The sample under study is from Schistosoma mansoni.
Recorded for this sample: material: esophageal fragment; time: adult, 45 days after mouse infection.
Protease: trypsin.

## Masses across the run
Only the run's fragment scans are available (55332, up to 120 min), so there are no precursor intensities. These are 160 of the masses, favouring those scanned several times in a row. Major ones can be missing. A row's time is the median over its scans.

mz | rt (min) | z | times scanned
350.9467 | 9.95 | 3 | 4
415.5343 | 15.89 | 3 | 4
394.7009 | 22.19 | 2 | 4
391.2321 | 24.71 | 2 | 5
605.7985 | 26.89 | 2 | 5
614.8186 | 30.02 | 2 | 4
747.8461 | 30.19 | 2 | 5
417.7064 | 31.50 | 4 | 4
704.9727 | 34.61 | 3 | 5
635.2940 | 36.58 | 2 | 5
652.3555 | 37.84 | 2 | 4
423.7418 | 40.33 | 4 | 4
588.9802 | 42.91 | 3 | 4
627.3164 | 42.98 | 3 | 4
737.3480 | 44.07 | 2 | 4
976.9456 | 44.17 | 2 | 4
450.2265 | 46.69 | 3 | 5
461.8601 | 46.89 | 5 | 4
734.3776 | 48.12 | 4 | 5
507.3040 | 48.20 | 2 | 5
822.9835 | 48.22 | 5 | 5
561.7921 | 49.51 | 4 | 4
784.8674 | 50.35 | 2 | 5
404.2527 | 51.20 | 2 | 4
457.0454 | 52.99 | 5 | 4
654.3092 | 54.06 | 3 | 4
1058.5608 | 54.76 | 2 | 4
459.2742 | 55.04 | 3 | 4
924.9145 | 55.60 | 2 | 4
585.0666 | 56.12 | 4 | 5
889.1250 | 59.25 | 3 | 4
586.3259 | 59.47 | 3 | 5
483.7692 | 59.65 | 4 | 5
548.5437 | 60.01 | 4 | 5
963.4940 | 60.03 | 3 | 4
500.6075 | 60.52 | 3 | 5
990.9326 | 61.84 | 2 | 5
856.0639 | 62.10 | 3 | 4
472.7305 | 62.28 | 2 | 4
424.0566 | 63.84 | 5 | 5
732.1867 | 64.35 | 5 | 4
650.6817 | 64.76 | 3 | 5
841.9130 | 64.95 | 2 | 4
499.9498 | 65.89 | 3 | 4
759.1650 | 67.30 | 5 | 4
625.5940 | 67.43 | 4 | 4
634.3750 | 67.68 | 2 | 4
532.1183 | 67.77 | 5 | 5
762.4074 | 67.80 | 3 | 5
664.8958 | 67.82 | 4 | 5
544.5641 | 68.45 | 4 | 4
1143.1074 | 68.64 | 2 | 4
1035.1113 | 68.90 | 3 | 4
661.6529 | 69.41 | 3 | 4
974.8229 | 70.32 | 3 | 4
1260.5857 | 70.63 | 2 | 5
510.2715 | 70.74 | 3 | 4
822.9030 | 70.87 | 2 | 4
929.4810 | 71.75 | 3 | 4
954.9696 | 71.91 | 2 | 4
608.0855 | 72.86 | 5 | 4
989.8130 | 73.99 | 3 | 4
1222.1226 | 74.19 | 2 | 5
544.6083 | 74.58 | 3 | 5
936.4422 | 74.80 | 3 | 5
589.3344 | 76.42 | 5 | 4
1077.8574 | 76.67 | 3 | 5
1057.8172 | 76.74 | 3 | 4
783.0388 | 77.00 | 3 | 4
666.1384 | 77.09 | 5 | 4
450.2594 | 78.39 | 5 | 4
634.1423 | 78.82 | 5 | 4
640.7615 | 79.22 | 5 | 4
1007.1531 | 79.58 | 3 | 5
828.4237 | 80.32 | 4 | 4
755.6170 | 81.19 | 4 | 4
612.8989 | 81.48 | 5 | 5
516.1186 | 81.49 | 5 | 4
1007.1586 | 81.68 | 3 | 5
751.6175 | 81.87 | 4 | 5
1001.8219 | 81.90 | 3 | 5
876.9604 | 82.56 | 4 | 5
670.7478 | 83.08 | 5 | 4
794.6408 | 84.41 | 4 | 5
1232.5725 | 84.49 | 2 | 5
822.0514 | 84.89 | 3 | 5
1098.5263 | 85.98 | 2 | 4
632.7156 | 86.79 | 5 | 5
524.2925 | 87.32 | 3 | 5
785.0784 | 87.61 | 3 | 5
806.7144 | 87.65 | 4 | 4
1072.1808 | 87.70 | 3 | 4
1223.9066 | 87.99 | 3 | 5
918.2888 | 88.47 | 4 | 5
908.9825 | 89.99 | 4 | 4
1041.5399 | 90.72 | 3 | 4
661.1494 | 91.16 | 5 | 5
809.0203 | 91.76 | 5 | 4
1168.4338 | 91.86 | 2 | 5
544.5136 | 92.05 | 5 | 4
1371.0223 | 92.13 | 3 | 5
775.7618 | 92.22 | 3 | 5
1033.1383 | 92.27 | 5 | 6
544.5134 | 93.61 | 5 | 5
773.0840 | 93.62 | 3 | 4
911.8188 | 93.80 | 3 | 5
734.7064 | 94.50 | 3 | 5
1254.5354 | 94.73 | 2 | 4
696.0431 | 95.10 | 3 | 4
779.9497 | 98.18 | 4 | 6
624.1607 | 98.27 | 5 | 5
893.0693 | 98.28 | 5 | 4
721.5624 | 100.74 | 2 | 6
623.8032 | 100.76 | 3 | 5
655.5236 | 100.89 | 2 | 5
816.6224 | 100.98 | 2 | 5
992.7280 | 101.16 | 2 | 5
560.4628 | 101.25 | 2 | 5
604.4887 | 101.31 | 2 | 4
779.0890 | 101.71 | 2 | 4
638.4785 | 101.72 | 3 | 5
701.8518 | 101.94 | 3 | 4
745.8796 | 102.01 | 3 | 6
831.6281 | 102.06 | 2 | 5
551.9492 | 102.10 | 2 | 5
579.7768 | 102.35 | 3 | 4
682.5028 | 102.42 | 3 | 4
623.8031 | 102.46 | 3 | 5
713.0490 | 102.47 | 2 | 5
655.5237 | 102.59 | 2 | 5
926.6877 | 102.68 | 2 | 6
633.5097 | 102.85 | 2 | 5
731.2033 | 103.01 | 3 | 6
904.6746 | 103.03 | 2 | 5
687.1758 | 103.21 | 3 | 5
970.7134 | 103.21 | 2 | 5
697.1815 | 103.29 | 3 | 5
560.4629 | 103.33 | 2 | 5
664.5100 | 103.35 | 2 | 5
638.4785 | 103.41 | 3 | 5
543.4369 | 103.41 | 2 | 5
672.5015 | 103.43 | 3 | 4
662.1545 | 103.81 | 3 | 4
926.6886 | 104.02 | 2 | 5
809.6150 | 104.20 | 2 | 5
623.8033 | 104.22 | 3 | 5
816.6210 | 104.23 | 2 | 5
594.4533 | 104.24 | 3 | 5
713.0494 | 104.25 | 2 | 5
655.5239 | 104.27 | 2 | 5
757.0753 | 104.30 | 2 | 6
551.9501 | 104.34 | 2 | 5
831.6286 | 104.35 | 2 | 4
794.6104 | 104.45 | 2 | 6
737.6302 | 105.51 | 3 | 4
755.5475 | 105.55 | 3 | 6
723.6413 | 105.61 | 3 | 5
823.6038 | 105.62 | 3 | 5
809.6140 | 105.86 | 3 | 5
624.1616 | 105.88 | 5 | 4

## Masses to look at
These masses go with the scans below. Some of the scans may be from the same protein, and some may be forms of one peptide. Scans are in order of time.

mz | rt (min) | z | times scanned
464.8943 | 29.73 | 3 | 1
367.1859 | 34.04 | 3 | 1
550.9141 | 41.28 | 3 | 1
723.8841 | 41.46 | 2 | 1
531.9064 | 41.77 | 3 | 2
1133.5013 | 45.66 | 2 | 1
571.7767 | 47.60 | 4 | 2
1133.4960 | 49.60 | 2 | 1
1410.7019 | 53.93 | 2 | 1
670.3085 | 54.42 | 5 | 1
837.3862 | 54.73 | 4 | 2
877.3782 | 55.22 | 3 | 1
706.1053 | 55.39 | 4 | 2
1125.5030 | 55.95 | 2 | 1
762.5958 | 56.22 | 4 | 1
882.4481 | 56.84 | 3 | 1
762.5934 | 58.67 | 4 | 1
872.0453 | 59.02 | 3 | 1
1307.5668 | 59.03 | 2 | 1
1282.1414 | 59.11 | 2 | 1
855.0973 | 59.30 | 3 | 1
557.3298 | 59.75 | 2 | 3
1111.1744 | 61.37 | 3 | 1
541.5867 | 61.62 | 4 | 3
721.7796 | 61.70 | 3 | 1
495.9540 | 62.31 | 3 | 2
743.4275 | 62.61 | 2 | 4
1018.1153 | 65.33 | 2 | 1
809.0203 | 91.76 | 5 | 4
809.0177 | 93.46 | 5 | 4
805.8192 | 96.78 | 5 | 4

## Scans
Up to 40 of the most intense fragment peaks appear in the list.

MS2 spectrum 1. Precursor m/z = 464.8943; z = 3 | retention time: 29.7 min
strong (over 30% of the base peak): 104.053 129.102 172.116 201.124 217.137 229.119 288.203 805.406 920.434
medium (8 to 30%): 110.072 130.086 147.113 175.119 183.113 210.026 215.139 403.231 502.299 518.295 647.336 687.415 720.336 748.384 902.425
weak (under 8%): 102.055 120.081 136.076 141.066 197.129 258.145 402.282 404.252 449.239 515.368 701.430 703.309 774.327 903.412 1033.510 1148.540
Leading candidate: MIDLDGTENKEK [99%]
Source protein: Enolase (ENO, Q27877)
Identified fragments: immonium E (102.055) | immonium M (104.053) | y1-H2O (129.102) | y1-NH3 (130.086) | y1 (147.113) | internal ID-CO (201.124) | a2 (217.137) | internal ID (229.119) | y2-H2O (258.145) | y3 (404.252) | y4 (518.295) | y5 (647.336) | y6 (748.384) | y7 (805.406) | y8-H2O (902.425) | y8-NH3 (903.412) | y8 (920.434) | y9 (1033.510) | y10 (1148.540)

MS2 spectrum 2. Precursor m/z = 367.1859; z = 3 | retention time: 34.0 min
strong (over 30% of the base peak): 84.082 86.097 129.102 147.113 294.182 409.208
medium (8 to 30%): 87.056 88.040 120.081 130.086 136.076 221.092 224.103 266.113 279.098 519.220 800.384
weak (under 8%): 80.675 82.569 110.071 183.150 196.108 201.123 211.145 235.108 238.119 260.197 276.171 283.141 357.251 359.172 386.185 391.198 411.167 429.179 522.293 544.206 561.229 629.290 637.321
Leading candidate: NGKYDLDFK [99%]
Source protein: Enolase (ENO, Q27877)
Identified fragments: immonium K-NH3 (84.082) | immonium L/I (86.097) | a1 (87.056) | immonium D (88.040) | immonium F (120.081) | y1-H2O (129.102) | y1-NH3 (130.086) | immonium Y (136.076) | y1 (147.113) | y2-H2O (276.171) | internal YD (279.098) | b3-NH3 (283.141) | y2 (294.182) | y3-H2O (391.198) | y3 (409.208) | y4 (522.293) | b5-NH3 (561.229) | y5 (637.321) | y6 (800.384)

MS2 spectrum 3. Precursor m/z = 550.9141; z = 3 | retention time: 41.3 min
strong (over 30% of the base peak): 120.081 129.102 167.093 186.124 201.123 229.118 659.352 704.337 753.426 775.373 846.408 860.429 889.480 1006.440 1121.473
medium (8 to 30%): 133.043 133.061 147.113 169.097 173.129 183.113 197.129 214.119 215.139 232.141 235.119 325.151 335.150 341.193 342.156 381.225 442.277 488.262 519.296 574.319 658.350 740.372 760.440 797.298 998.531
Leading candidate: VEIGMDC(+57.02)AASEFH(+57.02)K [75%]
Source protein: Enolase (ENO, Q27877), if the peptide is right
Identified fragments: immonium F (120.081) | y1-H2O (129.102) | immonium C(cam) (133.043) | y1 (147.113) | a2 (201.123) | b2 (229.118) | y2 (341.193) | y3 (488.262) | y5 (704.337) | y6 (775.373) | y7 (846.408) | y8 (1006.440) | y9 (1121.473)

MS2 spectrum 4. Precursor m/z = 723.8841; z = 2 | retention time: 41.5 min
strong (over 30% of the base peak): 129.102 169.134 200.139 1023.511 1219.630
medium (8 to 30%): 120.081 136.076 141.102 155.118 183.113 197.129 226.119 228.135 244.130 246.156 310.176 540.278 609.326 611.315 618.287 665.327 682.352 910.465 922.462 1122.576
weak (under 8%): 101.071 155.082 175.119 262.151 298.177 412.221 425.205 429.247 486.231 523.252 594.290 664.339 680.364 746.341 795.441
Leading candidate: NIPVTNQAAIDKY [99%]
Source protein: Enolase (ENO, Q27877)
Identified fragments: immonium Q (101.071) | immonium Y (136.076) | internal PV-CO (169.134) | internal PV (197.129) | a2 (200.139) | b2 (228.135) | internal DK (244.130) | internal PVT (298.177) | y2 (310.176) | internal PVTN (412.221) | y3 (425.205) | internal PVTNQ (540.278) | y5 (609.326) | internal PVTNQA (611.315) | y6 (680.364) | y8 (922.462) | y9 (1023.511) | y10 (1122.576) | y11 (1219.630)

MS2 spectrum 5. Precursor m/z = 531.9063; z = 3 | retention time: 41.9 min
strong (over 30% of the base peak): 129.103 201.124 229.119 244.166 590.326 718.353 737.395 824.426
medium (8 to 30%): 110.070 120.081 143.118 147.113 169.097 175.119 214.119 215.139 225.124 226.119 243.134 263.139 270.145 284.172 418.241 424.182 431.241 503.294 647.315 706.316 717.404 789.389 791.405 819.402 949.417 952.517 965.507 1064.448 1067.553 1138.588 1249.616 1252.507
Leading candidate: VEIGMDC(+57.02)AASEFHK [99%]
Source protein: Enolase (ENO, Q27877)
Identified fragments: immonium H (110.070) | immonium F (120.081) | y1-H2O (129.103) | y1 (147.113) | a2 (201.124) | b2 (229.119) | y2 (284.172) | y3 (431.241) | y5 (647.315) | y6 (718.353) | y7 (789.389) | y8 (949.417) | y9 (1064.448) | y11 (1252.507)

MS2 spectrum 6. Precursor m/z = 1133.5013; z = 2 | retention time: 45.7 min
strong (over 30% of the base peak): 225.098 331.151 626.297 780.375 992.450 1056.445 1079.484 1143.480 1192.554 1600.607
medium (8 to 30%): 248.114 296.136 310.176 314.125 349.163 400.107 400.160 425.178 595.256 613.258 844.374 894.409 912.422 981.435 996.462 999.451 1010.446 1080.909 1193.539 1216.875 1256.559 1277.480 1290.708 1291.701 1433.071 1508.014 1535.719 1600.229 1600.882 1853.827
Leading candidate: NPHSAESTWLSPDAM(+15.99)ANMYK [90%]
Source protein: Enolase (ENO, Q27877)
Identified fragments: internal HSA (296.136) | y2 (310.176) | b3-H2O (331.151) | b3 (349.163) | internal HSAE (425.178) | y5 (626.297) | y7-CH4SO (780.375) | y7 (844.374) | y9-CH4SO (992.450) | b9 (1010.446) | y9 (1056.445) | y10-CH4SO (1079.484) | y10 (1143.480) | b11-H2O (1192.554) | b11-NH3 (1193.539) | y11 (1256.559) | y17-CH4SO (1853.827)

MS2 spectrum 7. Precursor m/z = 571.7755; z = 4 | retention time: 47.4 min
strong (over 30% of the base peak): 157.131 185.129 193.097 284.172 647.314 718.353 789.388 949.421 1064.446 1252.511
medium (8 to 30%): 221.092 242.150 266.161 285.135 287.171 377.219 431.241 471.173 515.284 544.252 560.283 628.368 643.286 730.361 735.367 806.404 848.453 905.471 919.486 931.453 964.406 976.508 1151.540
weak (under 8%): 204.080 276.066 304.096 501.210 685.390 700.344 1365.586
Relative to scan 5, this peptide measures about 690.38 Da heavier. Shared peaks include that scan's y2, y3, y5, y6, y7, y8, y9 and y11. Moved by the same mass: scan 5's b2 to 919.486 (b9 here).
Leading candidate: IAGYTGKVEIGMDC(+57.02)AASEFHK [99%]
Source protein: Enolase (ENO, Q27877)
Identified fragments: b2 (185.129) | internal GY-CO (193.097) | internal GY (221.092) | b3 (242.150) | y2-H2O (266.161) | internal DC(+57.02) (276.066) | y2 (284.172) | internal FH (285.135) | internal TGK (287.171) | internal GMD (304.096) | y3 (431.241) | internal SEFH (501.210) | y4 (560.283) | y5 (647.314) | y6-H2O (700.344) | y6 (718.353) | y7 (789.388) | b9 (919.486) | y8 (949.421) | y9 (1064.446) | y11 (1252.511) | y12 (1365.586)

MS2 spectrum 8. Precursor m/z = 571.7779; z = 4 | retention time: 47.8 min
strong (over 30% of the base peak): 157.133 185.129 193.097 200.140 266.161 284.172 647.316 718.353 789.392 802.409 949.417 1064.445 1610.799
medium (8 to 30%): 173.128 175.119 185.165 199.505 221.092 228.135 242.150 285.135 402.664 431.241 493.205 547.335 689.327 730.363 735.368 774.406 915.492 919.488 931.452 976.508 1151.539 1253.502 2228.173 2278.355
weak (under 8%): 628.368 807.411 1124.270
The same precursor as scan 7 and at about the same time. Shared peaks include scan 7's b9, y2, y3, y5, y6, y7, y8 and y9.
Leading candidate: IAGYTGKVEIGMDC(+57.02)AASEFHK [90%]
Source protein: Enolase (ENO, Q27877)
Identified fragments: a2 (157.133) | b2 (185.129) | internal GY-CO (193.097) | internal GY (221.092) | b3 (242.150) | y2-H2O (266.161) | y2 (284.172) | internal FH (285.135) | y3 (431.241) | y5 (647.316) | y6 (718.353) | y7 (789.392) | b9 (919.488) | y8 (949.417) | y9 (1064.445)

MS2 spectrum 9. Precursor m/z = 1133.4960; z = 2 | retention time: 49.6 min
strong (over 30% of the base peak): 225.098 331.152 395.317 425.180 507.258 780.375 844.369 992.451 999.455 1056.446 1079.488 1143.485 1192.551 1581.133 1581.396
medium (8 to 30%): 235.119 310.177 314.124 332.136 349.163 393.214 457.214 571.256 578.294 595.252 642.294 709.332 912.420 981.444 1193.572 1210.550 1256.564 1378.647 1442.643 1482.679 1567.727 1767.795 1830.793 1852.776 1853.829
The same precursor as scan 6, but 4 min later. A modification may sit on another residue here, which would move the fragments between the two sites. The peaks in common include that scan's b3, y2, y7, y9, y10 and y11.
Leading candidate: NPHSAESTWLSPDAMANM(+15.99)YK [99%]
Source protein: Enolase (ENO, Q27877)
Identified fragments: y2 (310.177) | b3-H2O (331.152) | b3-NH3 (332.136) | b3 (349.163) | y3-CH4SO (393.214) | internal HSAE (425.180) | y3 (457.214) | y4-CH4SO (507.258) | y4 (571.256) | y5-CH4SO (578.294) | y5 (642.294) | y6-CH4SO (709.332) | y7-CH4SO (780.375) | y7 (844.369) | y9-CH4SO (992.451) | y9 (1056.446) | y10-CH4SO (1079.488) | y10 (1143.485) | b11-H2O (1192.551) | b11 (1210.550) | y11 (1256.564) | y12-CH4SO (1378.647) | y12 (1442.643) | y16 (1830.793)

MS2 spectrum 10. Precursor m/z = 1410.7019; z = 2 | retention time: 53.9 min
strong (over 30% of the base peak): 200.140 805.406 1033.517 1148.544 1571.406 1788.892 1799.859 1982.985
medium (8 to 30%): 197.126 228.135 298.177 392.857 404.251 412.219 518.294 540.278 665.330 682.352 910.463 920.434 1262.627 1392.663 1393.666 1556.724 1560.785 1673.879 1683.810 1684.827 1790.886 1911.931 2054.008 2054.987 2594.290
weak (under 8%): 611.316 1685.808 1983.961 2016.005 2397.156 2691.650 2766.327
Against scan 4, the neutral mass is about 1373.64 Da heavier. Shared peaks include scan 4's b2. Moved by the same mass: scan 4's y2 to 1683.810 (y14 here), y5 to 1982.985 (y17 here), y6 to 2054.008 (y18 here), y9 to 2397.156 (y21 here).
Leading candidate: NIPVTNQAAIDKYMIDLDGTENKEK [90%]
Source protein: Enolase (ENO, Q27877)
Identified fragments: a2 (200.140) | b2 (228.135) | internal PVT (298.177) | y3 (404.251) | internal PVTN (412.219) | y4 (518.294) | internal PVTNQ (540.278) | internal PVTNQA (611.316) | y7 (805.406) | y8 (920.434) | y9 (1033.517) | y10 (1148.544) | y12 (1392.663) | y12 M+1 (1393.666) | y14 (1683.810) | y14 M+1 (1684.827) | y16 (1911.931) | y17 (1982.985) | b18 (2016.005) | y18 (2054.008) | y21 (2397.156)

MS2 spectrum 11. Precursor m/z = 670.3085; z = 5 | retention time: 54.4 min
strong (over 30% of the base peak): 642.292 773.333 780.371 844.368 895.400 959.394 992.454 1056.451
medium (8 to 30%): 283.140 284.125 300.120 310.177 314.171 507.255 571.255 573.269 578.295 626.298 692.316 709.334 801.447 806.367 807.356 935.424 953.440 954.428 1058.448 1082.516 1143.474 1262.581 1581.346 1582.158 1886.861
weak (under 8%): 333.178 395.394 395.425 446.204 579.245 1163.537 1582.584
Relative to scan 6, the neutral mass is about 1081.52 Da heavier. Recurring here: that scan's y2, y7, y9 and y10.
Leading candidate: N(+0.98)GKYDLDFKNPHSAESTWLSPDAMANM(+15.99)YK [95%]
Source protein: Enolase (ENO, Q27877)
Identified fragments: b3-H2O (283.140) | b3-NH3 (284.125) | internal SPD (300.120) | y2 (310.177) | b4-H2O (446.204) | y4-CH4SO (507.255) | y4 (571.255) | b15(3+) (573.269) | y5-CH4SO (578.295) | b5 (579.245) | y5 (642.292) | b6 (692.316) | y6-CH4SO (709.334) | y6 (773.333) | y7-CH4SO (780.371) | b7 (807.356) | y7 (844.368) | y8-CH4SO (895.400) | b17(2+) (953.440) | b8 (954.428) | y8 (959.394) | y9-CH4SO (992.454) | y9 (1056.451) | b9 (1082.516) | y10 (1143.474) | y22-NH3(2+) (1262.581)

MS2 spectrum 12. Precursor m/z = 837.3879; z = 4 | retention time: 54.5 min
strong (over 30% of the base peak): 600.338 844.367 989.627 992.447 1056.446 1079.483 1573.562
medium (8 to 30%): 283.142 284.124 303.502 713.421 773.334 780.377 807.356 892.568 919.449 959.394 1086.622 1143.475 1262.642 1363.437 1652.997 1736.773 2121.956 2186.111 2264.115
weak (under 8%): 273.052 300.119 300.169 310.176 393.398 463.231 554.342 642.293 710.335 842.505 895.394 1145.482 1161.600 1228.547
Compared with scan 11, this peptide measures about 0.98 Da lighter. Shared peaks include scan 11's y2, y5, y6, y7, y8, y9 and y10.
Leading candidate: NGKYDLDFKNPHSAESTWLSPDAMANM(+15.99)YK [85%]
Source protein: Enolase (ENO, Q27877)
Identified fragments: b3-NH3 (283.142) | internal PDA (284.124) | internal SPD (300.119) | b3 (300.169) | y2 (310.176) | b4 (463.231) | y5 (642.293) | y6 (773.334) | y14-NH3(2+) (807.356) | y7 (844.367) | y8-CH4SO (895.394) | y8 (959.394) | y9-CH4SO (992.447) | y9 (1056.446) | y10-CH4SO (1079.483) | y10 (1143.475)

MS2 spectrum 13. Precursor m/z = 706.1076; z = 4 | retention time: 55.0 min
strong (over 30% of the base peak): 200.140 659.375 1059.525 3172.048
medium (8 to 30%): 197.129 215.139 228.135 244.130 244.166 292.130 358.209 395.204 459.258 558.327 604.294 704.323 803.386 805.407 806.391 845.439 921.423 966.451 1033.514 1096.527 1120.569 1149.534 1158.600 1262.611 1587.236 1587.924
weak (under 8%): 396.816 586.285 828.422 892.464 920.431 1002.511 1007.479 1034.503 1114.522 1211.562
Leading candidate: NIPVTNQAAIDKYMIDLDGTEN(+0.98)KEK [70%]
Source protein: Enolase (ENO, Q27877), if the peptide is right
Identified fragments: a2 (200.140) | b2 (228.135) | y7 (806.391) | b15-NH3(2+) (828.422) | y8 (921.423) | y9 (1034.503) | b11-NH3 (1120.569) | y10 (1149.534) | y11 (1262.611)

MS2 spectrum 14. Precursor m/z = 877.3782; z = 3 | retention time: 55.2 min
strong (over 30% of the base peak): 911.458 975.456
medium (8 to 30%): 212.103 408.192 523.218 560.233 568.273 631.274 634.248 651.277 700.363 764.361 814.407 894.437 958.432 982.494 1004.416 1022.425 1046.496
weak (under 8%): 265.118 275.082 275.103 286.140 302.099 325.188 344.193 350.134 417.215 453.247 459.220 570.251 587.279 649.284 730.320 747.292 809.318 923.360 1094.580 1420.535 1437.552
Leading candidate: EYGLDAC(+57.02)NVGDEGGFAPNIQDNM(+15.99)K [99%]
Source protein: Enolase (ENO, Q27877)
Identified fragments: internal PN (212.103) | a2 (265.118) | internal C(+57.02)N (275.082) | b2-H2O (275.103) | internal GLD (286.140) | internal GDE (302.099) | internal PNI (325.188) | y3-CH4SO (344.193) | b3 (350.134) | y3 (408.192) | internal PNIQ (453.247) | y4-CH4SO (459.220) | y4 (523.218) | b5-H2O (560.233) | internal PNIQD (568.273) | y5-CH4SO (587.279) | b6-H2O (631.274) | y5-NH3 (634.248) | b6 (649.284) | y5 (651.277) | y6-CH4SO (700.363) | y6 (764.361) | b7 (809.318) | y7-CH4SO (814.407) | y8-CH4SO (911.458) | b8 (923.360) | y8-NH3 (958.432) | y8 (975.456) | y9-CH4SO (982.494) | b9-H2O (1004.416) | b9 (1022.425) | y9 (1046.496) | b14-NH3 (1420.535) | b14 (1437.552)

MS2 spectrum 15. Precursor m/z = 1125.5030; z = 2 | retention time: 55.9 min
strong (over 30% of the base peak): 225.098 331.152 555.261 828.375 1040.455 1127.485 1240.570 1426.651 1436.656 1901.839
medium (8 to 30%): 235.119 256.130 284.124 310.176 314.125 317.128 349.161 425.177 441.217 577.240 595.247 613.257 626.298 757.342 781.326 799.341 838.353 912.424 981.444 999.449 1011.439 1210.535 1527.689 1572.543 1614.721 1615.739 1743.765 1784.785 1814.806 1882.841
Relative to scan 9, this peptide measures about 15.99 Da lighter. Shared peaks include that scan's b3 and y2. Moved by the same mass: that scan's y3 to 441.217, y4 to 555.261, y5 to 626.298, y7 to 828.375, y9 to 1040.455.
Leading candidate: NPHSAESTWLSPDAMANMYK [99%]
Source protein: Enolase (ENO, Q27877)
Identified fragments: internal HS (225.098) | internal PH (235.119) | internal PDA (284.124) | y2 (310.176) | internal MAN (317.128) | b3-H2O (331.152) | b3 (349.161) | internal HSAE (425.177) | y3 (441.217) | y4 (555.261) | y5 (626.298) | y6 (757.342) | y7 (828.375) | y18-NH3(2+) (1011.439) | y9 (1040.455) | y10 (1127.485) | y11 (1240.570) | y12 (1426.651) | y13 (1527.689) | y14 (1614.721) | y15 (1743.765) | y16 (1814.806) | y17 (1901.839)

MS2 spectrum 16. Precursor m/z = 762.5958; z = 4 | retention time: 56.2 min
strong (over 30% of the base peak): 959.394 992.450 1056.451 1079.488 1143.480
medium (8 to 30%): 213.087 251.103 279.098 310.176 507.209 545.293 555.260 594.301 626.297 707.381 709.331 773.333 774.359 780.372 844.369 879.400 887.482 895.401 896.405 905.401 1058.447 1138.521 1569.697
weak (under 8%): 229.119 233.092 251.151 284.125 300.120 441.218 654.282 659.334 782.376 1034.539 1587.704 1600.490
Against scan 12, this peptide measures about 299.17 Da lighter. Shared peaks include that scan's y2, y6, y7, y8, y9 and y10.
Leading candidate: YDLDFKNPHSAESTWLSPDAM(+15.99)ANMYK [99%]
Source protein: Enolase (ENO, Q27877)
Identified fragments: internal PD (213.087) | internal DL (229.119) | a2 (251.103) | b2 (279.098) | internal PDA (284.125) | internal SPD (300.120) | y2 (310.176) | y3 (441.218) | b4 (507.209) | y4 (555.260) | y5 (626.297) | b5 (654.282) | y6-CH4SO (709.331) | y6 (773.333) | y7-CH4SO (780.372) | b6 (782.376) | y7 (844.369) | y8-CH4SO (895.401) | y8 (959.394) | y9-CH4SO (992.450) | y9 (1056.451) | y10-CH4SO (1079.488) | y10 (1143.480) | b14-H2O (1587.704)

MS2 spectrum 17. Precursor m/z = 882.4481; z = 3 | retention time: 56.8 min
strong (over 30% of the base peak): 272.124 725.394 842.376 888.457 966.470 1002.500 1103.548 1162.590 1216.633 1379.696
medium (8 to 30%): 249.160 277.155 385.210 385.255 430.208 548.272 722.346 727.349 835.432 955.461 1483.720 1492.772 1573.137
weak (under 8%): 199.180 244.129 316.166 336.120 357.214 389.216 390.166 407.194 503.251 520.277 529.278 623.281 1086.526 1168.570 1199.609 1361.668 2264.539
Leading candidate: LAGHEDVIMPVPAFNVIN(+0.98)GGSHAGNK [90%]
Source protein: Enolase (ENO, Q27877)
Identified fragments: y2-NH3 (244.129) | internal PAF (316.166) | internal VIN(+0.98)G (385.210) | y4 (389.216) | internal PAFN (430.208) | internal PAFNV (529.278) | b6 (623.281) | b7 (722.346) | y8 (727.349) | b8 (835.432) | y9 (842.376) | y10 (955.461) | b9 (966.470) | b11 (1162.590) | y12 (1168.570) | y15 (1483.720)

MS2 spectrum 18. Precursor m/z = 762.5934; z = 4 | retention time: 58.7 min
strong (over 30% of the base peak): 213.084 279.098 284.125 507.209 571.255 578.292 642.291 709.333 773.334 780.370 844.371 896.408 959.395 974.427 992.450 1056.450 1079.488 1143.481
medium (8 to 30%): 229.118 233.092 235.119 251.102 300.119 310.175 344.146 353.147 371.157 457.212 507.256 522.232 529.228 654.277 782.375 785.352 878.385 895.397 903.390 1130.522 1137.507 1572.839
Same precursor as scan 16, but 2 min later. A modification may sit on another residue here, which would move the fragments between the two sites. The peaks in common include scan 16's b5, b6, y2, y6, y7, y8, y9 and y10.
Leading candidate: YDLDFKNPHSAESTWLSPDAMANM(+15.99)YK [99%]
Source protein: Enolase (ENO, Q27877)
Identified fragments: internal DL (229.118) | internal PH (235.119) | a2 (251.102) | b2 (279.098) | internal PDA (284.125) | internal SPD (300.119) | y2 (310.175) | internal DLD (344.146) | internal SPDA (371.157) | y3 (457.212) | b4 (507.209) | y4-CH4SO (507.256) | internal PHSAE (522.232) | y4 (571.255) | y5-CH4SO (578.292) | y5 (642.291) | b5 (654.277) | y6-CH4SO (709.333) | y6 (773.334) | y7-CH4SO (780.370) | b6 (782.375) | y7 (844.371) | y8-CH4SO (895.397) | b7 (896.408) | y8 (959.395) | y9-CH4SO (992.450) | y9 (1056.450) | y10-CH4SO (1079.488) | b9 (1130.522) | y10 (1143.481)

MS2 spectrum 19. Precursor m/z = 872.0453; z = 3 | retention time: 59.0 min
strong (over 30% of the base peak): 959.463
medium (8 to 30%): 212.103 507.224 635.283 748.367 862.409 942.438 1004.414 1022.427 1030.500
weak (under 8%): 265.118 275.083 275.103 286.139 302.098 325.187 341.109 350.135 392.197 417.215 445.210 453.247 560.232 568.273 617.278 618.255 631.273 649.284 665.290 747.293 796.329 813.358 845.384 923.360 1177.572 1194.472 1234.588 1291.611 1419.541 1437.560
Against scan 14, the neutral mass is about 16.00 Da lighter. The peaks in common include that scan's b3, b6, b8, b9 and b14. Shifted by that mass: scan 14's y3 to 392.197, y4 to 507.224, y5 to 635.283, y6 to 748.367, y8 to 959.463.
Leading candidate: EYGLDAC(+57.02)NVGDEGGFAPNIQDNMK [99%]
Source protein: Enolase (ENO, Q27877)
Identified fragments: internal PN (212.103) | a2 (265.118) | internal C(+57.02)N (275.083) | b2-H2O (275.103) | internal GLD (286.139) | internal GDE (302.098) | internal PNI (325.187) | b3 (350.135) | y3 (392.197) | b4-H2O (445.210) | internal PNIQ (453.247) | y4 (507.224) | b5-H2O (560.232) | internal PNIQD (568.273) | y5-H2O (617.278) | y5-NH3 (618.255) | b6-H2O (631.273) | y5 (635.283) | b6 (649.284) | y6 (748.367) | y7-NH3 (845.384) | y7 (862.409) | b8 (923.360) | y8-NH3 (942.438) | y8 (959.463) | b9-H2O (1004.414) | b9 (1022.427) | y9 (1030.500) | y10 (1177.572) | b11 (1194.472) | y11 (1234.588) | y12 (1291.611) | b14-H2O (1419.541) | b14 (1437.560)

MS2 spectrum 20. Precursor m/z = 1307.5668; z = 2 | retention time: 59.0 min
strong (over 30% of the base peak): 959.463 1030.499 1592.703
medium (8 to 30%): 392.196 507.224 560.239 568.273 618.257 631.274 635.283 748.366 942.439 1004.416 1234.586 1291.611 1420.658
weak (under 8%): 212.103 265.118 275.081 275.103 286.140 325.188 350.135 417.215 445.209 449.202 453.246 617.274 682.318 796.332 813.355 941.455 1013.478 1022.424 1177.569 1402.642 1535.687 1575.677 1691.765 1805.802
Same neutral mass as scan 19, in a different charge state and at about the same time. Shared peaks include that scan's y4, y5, y6, y8, y9, y10, y11 and y12.
Leading candidate: EYGLDAC(+57.02)NVGDEGGFAPNIQDNMK [99%]
Source protein: Enolase (ENO, Q27877)
Identified fragments: internal PN (212.103) | a2 (265.118) | internal C(+57.02)N (275.081) | b2-H2O (275.103) | internal GLD (286.140) | internal PNI (325.188) | b3 (350.135) | y3 (392.196) | b4-H2O (445.209) | internal YGLD (449.202) | internal PNIQ (453.246) | y4 (507.224) | b5-H2O (560.239) | internal PNIQD (568.273) | y5-H2O (617.274) | y5-NH3 (618.257) | b6-H2O (631.274) | y5 (635.283) | internal PNIQDN (682.318) | y6 (748.366) | y8-H2O (941.455) | y8-NH3 (942.439) | y8 (959.463) | b9-H2O (1004.416) | y9-NH3 (1013.478) | b9 (1022.424) | y9 (1030.499) | y10 (1177.569) | y11 (1234.586) | y12 (1291.611) | y13-H2O (1402.642) | y13 (1420.658) | y14 (1535.687) | y15-NH3 (1575.677) | y15 (1592.703) | y16 (1691.765) | y17 (1805.802)

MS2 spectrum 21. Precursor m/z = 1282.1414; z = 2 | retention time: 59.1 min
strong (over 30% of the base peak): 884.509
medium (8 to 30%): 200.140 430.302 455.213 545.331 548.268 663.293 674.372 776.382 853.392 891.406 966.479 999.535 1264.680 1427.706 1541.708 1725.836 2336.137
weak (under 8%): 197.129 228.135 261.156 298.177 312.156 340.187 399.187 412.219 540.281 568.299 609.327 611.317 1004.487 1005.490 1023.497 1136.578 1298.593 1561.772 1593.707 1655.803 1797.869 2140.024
Against scan 10, the neutral mass is about 257.12 Da lighter. Recurring here: that scan's b2. Shifted by that mass: scan 10's y9 to 776.382 (y7 here), y10 to 891.406 (y8 here), y17 to 1725.836 (y15 here), y21 to 2140.024 (y19 here).
Leading candidate: NIPVTNQAAIDKYMIDLDGTENK [99%]
Source protein: Enolase (ENO, Q27877)
Identified fragments: a2 (200.140) | b2 (228.135) | y2 (261.156) | internal PVT (298.177) | internal PVTN (412.219) | internal PVTNQ (540.281) | y5 (548.268) | internal PVTNQA (611.317) | y6 (663.293) | y7 (776.382) | y8 (891.406) | y9 (1004.487) | y9 M+1 (1005.490) | y11 (1298.593) | y13 (1541.708) | y15 (1725.836) | y19 (2140.024) | y21 (2336.137)

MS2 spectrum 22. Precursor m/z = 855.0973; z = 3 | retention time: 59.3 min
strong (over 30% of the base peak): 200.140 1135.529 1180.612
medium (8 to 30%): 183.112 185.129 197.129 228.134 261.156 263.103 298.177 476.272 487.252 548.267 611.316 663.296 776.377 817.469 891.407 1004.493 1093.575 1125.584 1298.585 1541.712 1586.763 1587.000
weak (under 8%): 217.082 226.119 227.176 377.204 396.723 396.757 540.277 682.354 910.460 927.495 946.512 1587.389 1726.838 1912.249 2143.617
Same neutral mass as scan 21, at another charge and at about the same time. Shared peaks include scan 21's y2, y5, y6, y7, y8, y9, y11 and y13.
Leading candidate: NIPVTNQAAIDKYMIDLDGTENK [90%]
Source protein: Enolase (ENO, Q27877)
Identified fragments: internal PV (197.129) | a2 (200.140) | b2 (228.134) | y2 (261.156) | internal PVT (298.177) | internal PVTNQ (540.277) | y5 (548.267) | internal PVTNQA (611.316) | y6 (663.296) | y7 (776.377) | y8 (891.407) | y9 (1004.493) | y10 (1135.529) | y11 (1298.585) | y13 (1541.712)
Probably co-isolated: ALDTQSFELEVVTEK (2+), giving b2 (185.129) | y3 (377.204) | y4 (476.272) | y7 (817.469) | y8 (946.512) | y9 (1093.575) | y10 (1180.612)

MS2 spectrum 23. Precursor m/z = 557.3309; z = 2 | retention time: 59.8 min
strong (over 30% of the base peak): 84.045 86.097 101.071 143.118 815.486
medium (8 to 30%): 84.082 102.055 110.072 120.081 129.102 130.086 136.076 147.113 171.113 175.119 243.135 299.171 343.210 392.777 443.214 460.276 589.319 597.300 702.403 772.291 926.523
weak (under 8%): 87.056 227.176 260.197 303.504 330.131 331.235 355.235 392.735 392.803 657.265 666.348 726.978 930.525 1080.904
Leading candidate: GLQLLEEAIK [99%]
Source protein: Enolase (ENO, Q27877)
Identified fragments: immonium E-H2O (84.045) | immonium K-NH3 (84.082) | immonium L/I (86.097) | immonium Q (101.071) | immonium E (102.055) | y1-H2O (129.102) | y1-NH3 (130.086) | a2 (143.118) | y1 (147.113) | b2 (171.113) | internal LL (227.176) | internal LE (243.135) | y2 (260.197) | b3 (299.171) | internal EEA (330.131) | y3 (331.235) | internal LQL (355.235) | internal LEEA (443.214) | y4 (460.276) | y5 (589.319) | y6 (702.403) | y7 (815.486) | y8-NH3 (926.523)

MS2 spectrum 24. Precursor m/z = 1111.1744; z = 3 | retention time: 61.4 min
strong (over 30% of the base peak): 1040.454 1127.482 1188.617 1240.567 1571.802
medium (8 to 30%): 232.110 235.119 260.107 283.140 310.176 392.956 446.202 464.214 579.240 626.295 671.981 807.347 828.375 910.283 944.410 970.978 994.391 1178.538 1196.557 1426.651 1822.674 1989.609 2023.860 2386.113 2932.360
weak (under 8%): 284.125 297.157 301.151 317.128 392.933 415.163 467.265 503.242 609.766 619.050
Relative to scan 11, this peptide measures about 16.00 Da lighter. The peaks in common include scan 11's b5, b7 and y2. Moved by the same mass: that scan's y5 to 626.295, y7 to 828.375, y9 to 1040.454, y10 to 1127.482.
Leading candidate: N(+0.98)GKYDLDFKNPHSAESTWLSPDAMANMYK [90%]
Source protein: Enolase (ENO, Q27877)
Identified fragments: internal PH (235.119) | b3-H2O (283.140) | b3-NH3 (284.125) | b3 (301.151) | y2 (310.176) | internal MAN (317.128) | internal PDAM (415.163) | b4-H2O (446.202) | b4 (464.214) | b5 (579.240) | y5 (626.295) | b7 (807.347) | y7 (828.375) | y9 (1040.454) | y10 (1127.482) | b10-H2O (1178.538) | b10 (1196.557) | y11 (1240.567) | y12 (1426.651)

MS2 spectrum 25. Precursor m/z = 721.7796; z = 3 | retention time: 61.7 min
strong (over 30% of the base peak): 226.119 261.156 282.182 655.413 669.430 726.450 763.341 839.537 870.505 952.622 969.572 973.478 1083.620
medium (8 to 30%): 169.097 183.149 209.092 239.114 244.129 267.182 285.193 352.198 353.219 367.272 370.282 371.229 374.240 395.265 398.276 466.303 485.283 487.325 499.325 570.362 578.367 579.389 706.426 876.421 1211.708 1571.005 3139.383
Leading candidate: KGVLTAVSNVNKIIAPALINK [99%]
Source protein: Enolase (ENO, Q27877)
Identified fragments: b2-NH3 (169.097) | y2-NH3 (244.129) | y2 (261.156) | b3-H2O (267.182) | internal IAP (282.182) | b3 (285.193) | internal IAPA (353.219) | a4 (370.282) | internal GVLT (371.229) | y3 (374.240) | internal IIAP (395.265) | b4 (398.276) | y4 (487.325) | b5 (499.325) | b6 (570.362) | y6 (655.413) | b7 (669.430) | y7 (726.450) | y8 (839.537) | b9 (870.505) | y9 (952.622) | b10 (969.572) | b11 (1083.620) | b12 (1211.708)
Probably co-isolated: THLLLQLDGTTPIC(+57.02)EEIGR (3+), giving b2 (239.114) | b3 (352.198) | b5 (578.367) | b6 (706.426) | y6 (763.341) | y7 (876.421) | y8 (973.478)

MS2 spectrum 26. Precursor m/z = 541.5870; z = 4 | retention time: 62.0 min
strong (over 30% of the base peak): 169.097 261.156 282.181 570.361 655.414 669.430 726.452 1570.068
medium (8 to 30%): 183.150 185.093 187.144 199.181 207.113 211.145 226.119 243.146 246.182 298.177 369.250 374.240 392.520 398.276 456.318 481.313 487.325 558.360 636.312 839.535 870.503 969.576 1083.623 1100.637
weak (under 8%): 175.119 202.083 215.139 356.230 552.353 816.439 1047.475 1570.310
The same neutral mass as scan 25, at another charge and at about the same time. Recurring here: scan 25's b10, b11, y2, y3, y4, y6, y7 and y8.
Leading candidate: KGVLTAVSNVNKIIAPALINK [99%]
Source protein: Enolase (ENO, Q27877)
Identified fragments: b2-NH3 (169.097) | internal LT-CO (187.144) | internal SN (202.083) | internal LT (215.139) | y2-H2O (243.146) | y2 (261.156) | internal IAP (282.181) | y3-H2O (356.230) | y3 (374.240) | b4 (398.276) | b5-H2O (481.313) | y4 (487.325) | b6-H2O (552.353) | y5 (558.360) | b6 (570.361) | y6 (655.414) | b7 (669.430) | y7 (726.452) | y8 (839.535) | b9 (870.503) | b10 (969.576) | b11 (1083.623)

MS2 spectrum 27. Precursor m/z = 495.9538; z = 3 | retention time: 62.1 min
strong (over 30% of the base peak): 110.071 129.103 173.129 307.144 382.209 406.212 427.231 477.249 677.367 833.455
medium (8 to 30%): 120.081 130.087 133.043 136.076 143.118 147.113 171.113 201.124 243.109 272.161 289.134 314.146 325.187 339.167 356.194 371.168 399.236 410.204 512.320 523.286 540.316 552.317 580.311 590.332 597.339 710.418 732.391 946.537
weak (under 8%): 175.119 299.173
Leading candidate: LGANAILGVSLAVC(+57.02)K [99%]
Source protein: Enolase (ENO, Q27877)
Identified fragments: y1-H2O (129.103) | y1-NH3 (130.087) | immonium C(cam) (133.043) | a2 (143.118) | y1 (147.113) | b2 (171.113) | internal SL-CO (173.129) | internal SL (201.124) | internal GAN (243.109) | internal SLA (272.161) | y2-H2O (289.134) | internal NAI (299.173) | y2 (307.144) | internal GANA (314.146) | b4-NH3 (339.167) | b4 (356.194) | a5 (399.236) | y3 (406.212) | b5-NH3 (410.204) | b5 (427.231) | y4 (477.249) | a6 (512.320) | b6-NH3 (523.286) | b6 (540.316) | y5 (590.332) | y6 (677.367) | b8 (710.418) | y8 (833.455) | y9 (946.537)

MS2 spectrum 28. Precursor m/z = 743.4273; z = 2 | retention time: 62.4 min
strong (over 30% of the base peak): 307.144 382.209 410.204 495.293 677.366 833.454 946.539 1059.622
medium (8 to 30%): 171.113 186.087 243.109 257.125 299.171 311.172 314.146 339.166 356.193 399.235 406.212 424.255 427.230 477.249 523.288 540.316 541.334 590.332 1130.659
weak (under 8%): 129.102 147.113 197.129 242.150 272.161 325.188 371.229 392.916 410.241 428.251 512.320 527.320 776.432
The same neutral mass as scan 27, at another charge and at about the same time. Recurring here: that scan's y1, y2, y3, y4, y5, y6, y8 and y9.
Leading candidate: LGANAILGVSLAVC(+57.02)K [99%]
Source protein: Enolase (ENO, Q27877)
Identified fragments: y1-H2O (129.102) | y1 (147.113) | b2 (171.113) | internal AN (186.087) | b3 (242.150) | internal GAN (243.109) | internal ANA (257.125) | internal SLA (272.161) | internal NAI (299.171) | y2 (307.144) | internal GANA (314.146) | b4-NH3 (339.166) | b4 (356.193) | internal VSLA (371.229) | a5 (399.235) | y3 (406.212) | b5-NH3 (410.204) | b5 (427.230) | y4 (477.249) | a6 (512.320) | b6-NH3 (523.288) | b6 (540.316) | y5 (590.332) | y6 (677.366) | y7 (776.432) | y8 (833.454) | y9 (946.539) | y10 (1059.622) | y11 (1130.659)

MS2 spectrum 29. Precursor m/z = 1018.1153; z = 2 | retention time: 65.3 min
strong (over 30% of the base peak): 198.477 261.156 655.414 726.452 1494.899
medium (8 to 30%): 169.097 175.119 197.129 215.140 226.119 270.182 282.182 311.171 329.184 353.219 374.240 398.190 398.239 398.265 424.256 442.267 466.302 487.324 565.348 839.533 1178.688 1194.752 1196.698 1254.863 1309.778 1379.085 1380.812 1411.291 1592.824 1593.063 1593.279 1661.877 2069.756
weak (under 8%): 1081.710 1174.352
Against scan 25, the neutral mass is about 128.10 Da lighter. Shared peaks include that scan's y2, y3, y4, y6, y7 and y8. Shifted by that mass: that scan's b4 to 270.182 (b3 here), b6 to 442.267 (b5 here).
Leading candidate: GVLTAVSNVNKIIAPALINK [99%]
Source protein: Enolase (ENO, Q27877)
Identified fragments: internal AP (169.097) | internal LT-H2O (197.129) | internal LT (215.140) | y2 (261.156) | b3 (270.182) | internal IAP (282.182) | b4-H2O (353.219) | y3 (374.240) | b5-H2O (424.256) | b5 (442.267) | y4 (487.324) | y6 (655.414) | y7 (726.452) | y8 (839.533) | b12-H2O (1178.688) | y11 (1194.752) | b12 (1196.698) | b13 (1309.778) | b14 (1380.812) | y14 (1494.899)

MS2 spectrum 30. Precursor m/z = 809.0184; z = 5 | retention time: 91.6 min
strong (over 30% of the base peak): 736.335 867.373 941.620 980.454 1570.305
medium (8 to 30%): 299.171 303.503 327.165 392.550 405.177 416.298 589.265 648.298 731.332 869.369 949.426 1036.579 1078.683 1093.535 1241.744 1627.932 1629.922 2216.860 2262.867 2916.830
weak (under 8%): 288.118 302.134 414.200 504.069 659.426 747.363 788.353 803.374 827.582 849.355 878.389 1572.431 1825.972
Leading candidate: LAM(+15.99)QEFMILPTGASSFTEAMQIGTEVYHNLKAVIKR [90%]
Source protein: Enolase (ENO, Q27877)
Identified fragments: internal GTE (288.118) | internal QIG (299.171) | internal TEA (302.134) | internal PTGA (327.165) | internal QEF (405.177) | internal PTGAS (414.200) | y3 (416.298) | b5 (589.265) | b6 (736.335) | b7-CH4SO (803.374) | y7 (827.582) | b7-H2O (849.355) | b7 (867.373) | y8 (941.620) | b8 (980.454) | y9 (1078.683) | b9 (1093.535) | y10 (1241.744) | y14 (1627.932)

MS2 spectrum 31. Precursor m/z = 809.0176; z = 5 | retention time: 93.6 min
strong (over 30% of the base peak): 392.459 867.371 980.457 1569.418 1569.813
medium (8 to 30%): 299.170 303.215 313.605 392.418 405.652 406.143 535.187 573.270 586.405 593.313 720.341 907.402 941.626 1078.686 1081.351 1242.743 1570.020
The same precursor as scan 30, but 2 min later. A modification may sit on another residue here, which would move the fragments between the two sites. The peaks in common include scan 30's b7, b8, y8 and y9.
Leading candidate: LAMQEFM(+15.99)ILPTGASSFTEAMQIGTEVYHNLKAVIKR [55%]
Source protein: Enolase (ENO, Q27877), if the peptide is right
Identified fragments: internal QIG (299.170) | y2 (303.215) | b5 (573.270) | y5 (586.405) | b6 (720.341) | b7 (867.371) | y8 (941.626) | b8 (980.457) | y9 (1078.686)

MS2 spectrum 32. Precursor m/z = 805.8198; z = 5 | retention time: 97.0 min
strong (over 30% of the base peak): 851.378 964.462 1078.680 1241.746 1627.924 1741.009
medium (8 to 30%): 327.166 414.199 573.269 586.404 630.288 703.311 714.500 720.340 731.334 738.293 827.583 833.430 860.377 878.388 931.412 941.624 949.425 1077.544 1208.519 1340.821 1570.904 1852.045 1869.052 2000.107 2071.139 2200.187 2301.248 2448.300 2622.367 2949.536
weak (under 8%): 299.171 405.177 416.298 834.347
Compared with scan 30, this peptide measures about 15.99 Da lighter. Shared peaks include scan 30's y3, y7, y8, y9, y10 and y14. Moved by the same mass: that scan's b5 to 573.269, b6 to 720.340, b7 to 851.378, b8 to 964.462, b9 to 1077.544.
Leading candidate: LAMQEFMILPTGASSFTEAMQIGTEVYHNLKAVIKR [99%]
Source protein: Enolase (ENO, Q27877)
Identified fragments: internal QIG (299.171) | internal PTGA (327.166) | internal QEF (405.177) | internal PTGAS (414.199) | y3 (416.298) | b5 (573.269) | y5 (586.404) | b6-NH3 (703.311) | y6 (714.500) | b6 (720.340) | y7 (827.583) | b7-NH3 (834.347) | b7 (851.378) | y8 (941.624) | b8 (964.462) | b9 (1077.544) | y9 (1078.680) | y10 (1241.746) | y11 (1340.821) | y13 (1570.904) | y14 (1627.924) | y15 (1741.009) | y16-NH3 (1852.045) | y16 (1869.052) | y17 (2000.107) | y18 (2071.139) | y19 (2200.187) | y20 (2301.248) | y21 (2448.300) | y23 (2622.367)

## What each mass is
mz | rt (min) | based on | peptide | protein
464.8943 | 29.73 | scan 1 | MIDLDGTENKEK | ENO
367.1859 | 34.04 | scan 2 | NGKYDLDFK | ENO
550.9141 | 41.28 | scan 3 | VEIGMDC(+57.02)AASEFH(+57.02)K (uncertain) | ENO, if the peptide is right
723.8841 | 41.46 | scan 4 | NIPVTNQAAIDKY | ENO
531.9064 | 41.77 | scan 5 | VEIGMDC(+57.02)AASEFHK | ENO
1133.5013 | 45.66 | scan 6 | NPHSAESTWLSPDAM(+15.99)ANMYK | ENO
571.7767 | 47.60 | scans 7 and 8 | IAGYTGKVEIGMDC(+57.02)AASEFHK | ENO
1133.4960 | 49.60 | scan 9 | NPHSAESTWLSPDAMANM(+15.99)YK | ENO
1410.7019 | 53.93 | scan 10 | NIPVTNQAAIDKYMIDLDGTENKEK | ENO
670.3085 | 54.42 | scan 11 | N(+0.98)GKYDLDFKNPHSAESTWLSPDAMANM(+15.99)YK | ENO
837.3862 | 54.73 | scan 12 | NGKYDLDFKNPHSAESTWLSPDAMANM(+15.99)YK | ENO
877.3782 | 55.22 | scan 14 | EYGLDAC(+57.02)NVGDEGGFAPNIQDNM(+15.99)K | ENO
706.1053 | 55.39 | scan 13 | NIPVTNQAAIDKYMIDLDGTEN(+0.98)KEK (uncertain) | ENO, if the peptide is right
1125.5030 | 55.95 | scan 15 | NPHSAESTWLSPDAMANMYK | ENO
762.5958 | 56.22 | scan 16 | YDLDFKNPHSAESTWLSPDAM(+15.99)ANMYK | ENO
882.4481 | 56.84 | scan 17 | LAGHEDVIMPVPAFNVIN(+0.98)GGSHAGNK | ENO
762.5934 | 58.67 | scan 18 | YDLDFKNPHSAESTWLSPDAMANM(+15.99)YK | ENO
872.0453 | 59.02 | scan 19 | EYGLDAC(+57.02)NVGDEGGFAPNIQDNMK | ENO
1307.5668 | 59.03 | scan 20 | EYGLDAC(+57.02)NVGDEGGFAPNIQDNMK | ENO
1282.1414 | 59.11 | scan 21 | NIPVTNQAAIDKYMIDLDGTENK | ENO
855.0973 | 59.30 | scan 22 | NIPVTNQAAIDKYMIDLDGTENK | ENO
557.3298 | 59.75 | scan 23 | GLQLLEEAIK | ENO
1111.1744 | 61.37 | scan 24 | N(+0.98)GKYDLDFKNPHSAESTWLSPDAMANMYK | ENO
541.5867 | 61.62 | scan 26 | KGVLTAVSNVNKIIAPALINK | ENO
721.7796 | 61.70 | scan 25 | KGVLTAVSNVNKIIAPALINK | ENO
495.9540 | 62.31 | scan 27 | LGANAILGVSLAVC(+57.02)K | ENO
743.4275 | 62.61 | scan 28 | LGANAILGVSLAVC(+57.02)K | ENO
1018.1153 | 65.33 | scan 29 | GVLTAVSNVNKIIAPALINK | ENO
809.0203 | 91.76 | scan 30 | LAM(+15.99)QEFMILPTGASSFTEAMQIGTEVYHNLKAVIKR | ENO
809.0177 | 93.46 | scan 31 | LAMQEFM(+15.99)ILPTGASSFTEAMQIGTEVYHNLKAVIKR (uncertain) | ENO, if the peptide is right
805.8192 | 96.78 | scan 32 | LAMQEFMILPTGASSFTEAMQIGTEVYHNLKAVIKR | ENO

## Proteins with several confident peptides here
- Scans 1, 2, 4, 5, 6, 7, 8, 9, 10, 11, 12, 14, 15, 16, 17, 18, 19, 20, 21, 22, 23, 24, 25, 26, 27, 28, 29, 30 and 32: 17 peptides of Enolase (ENO, Q27877). These scans cover residues 60-120 and 137-282 of its 434 residues. Scans 3, 13 and 31 may belong here too.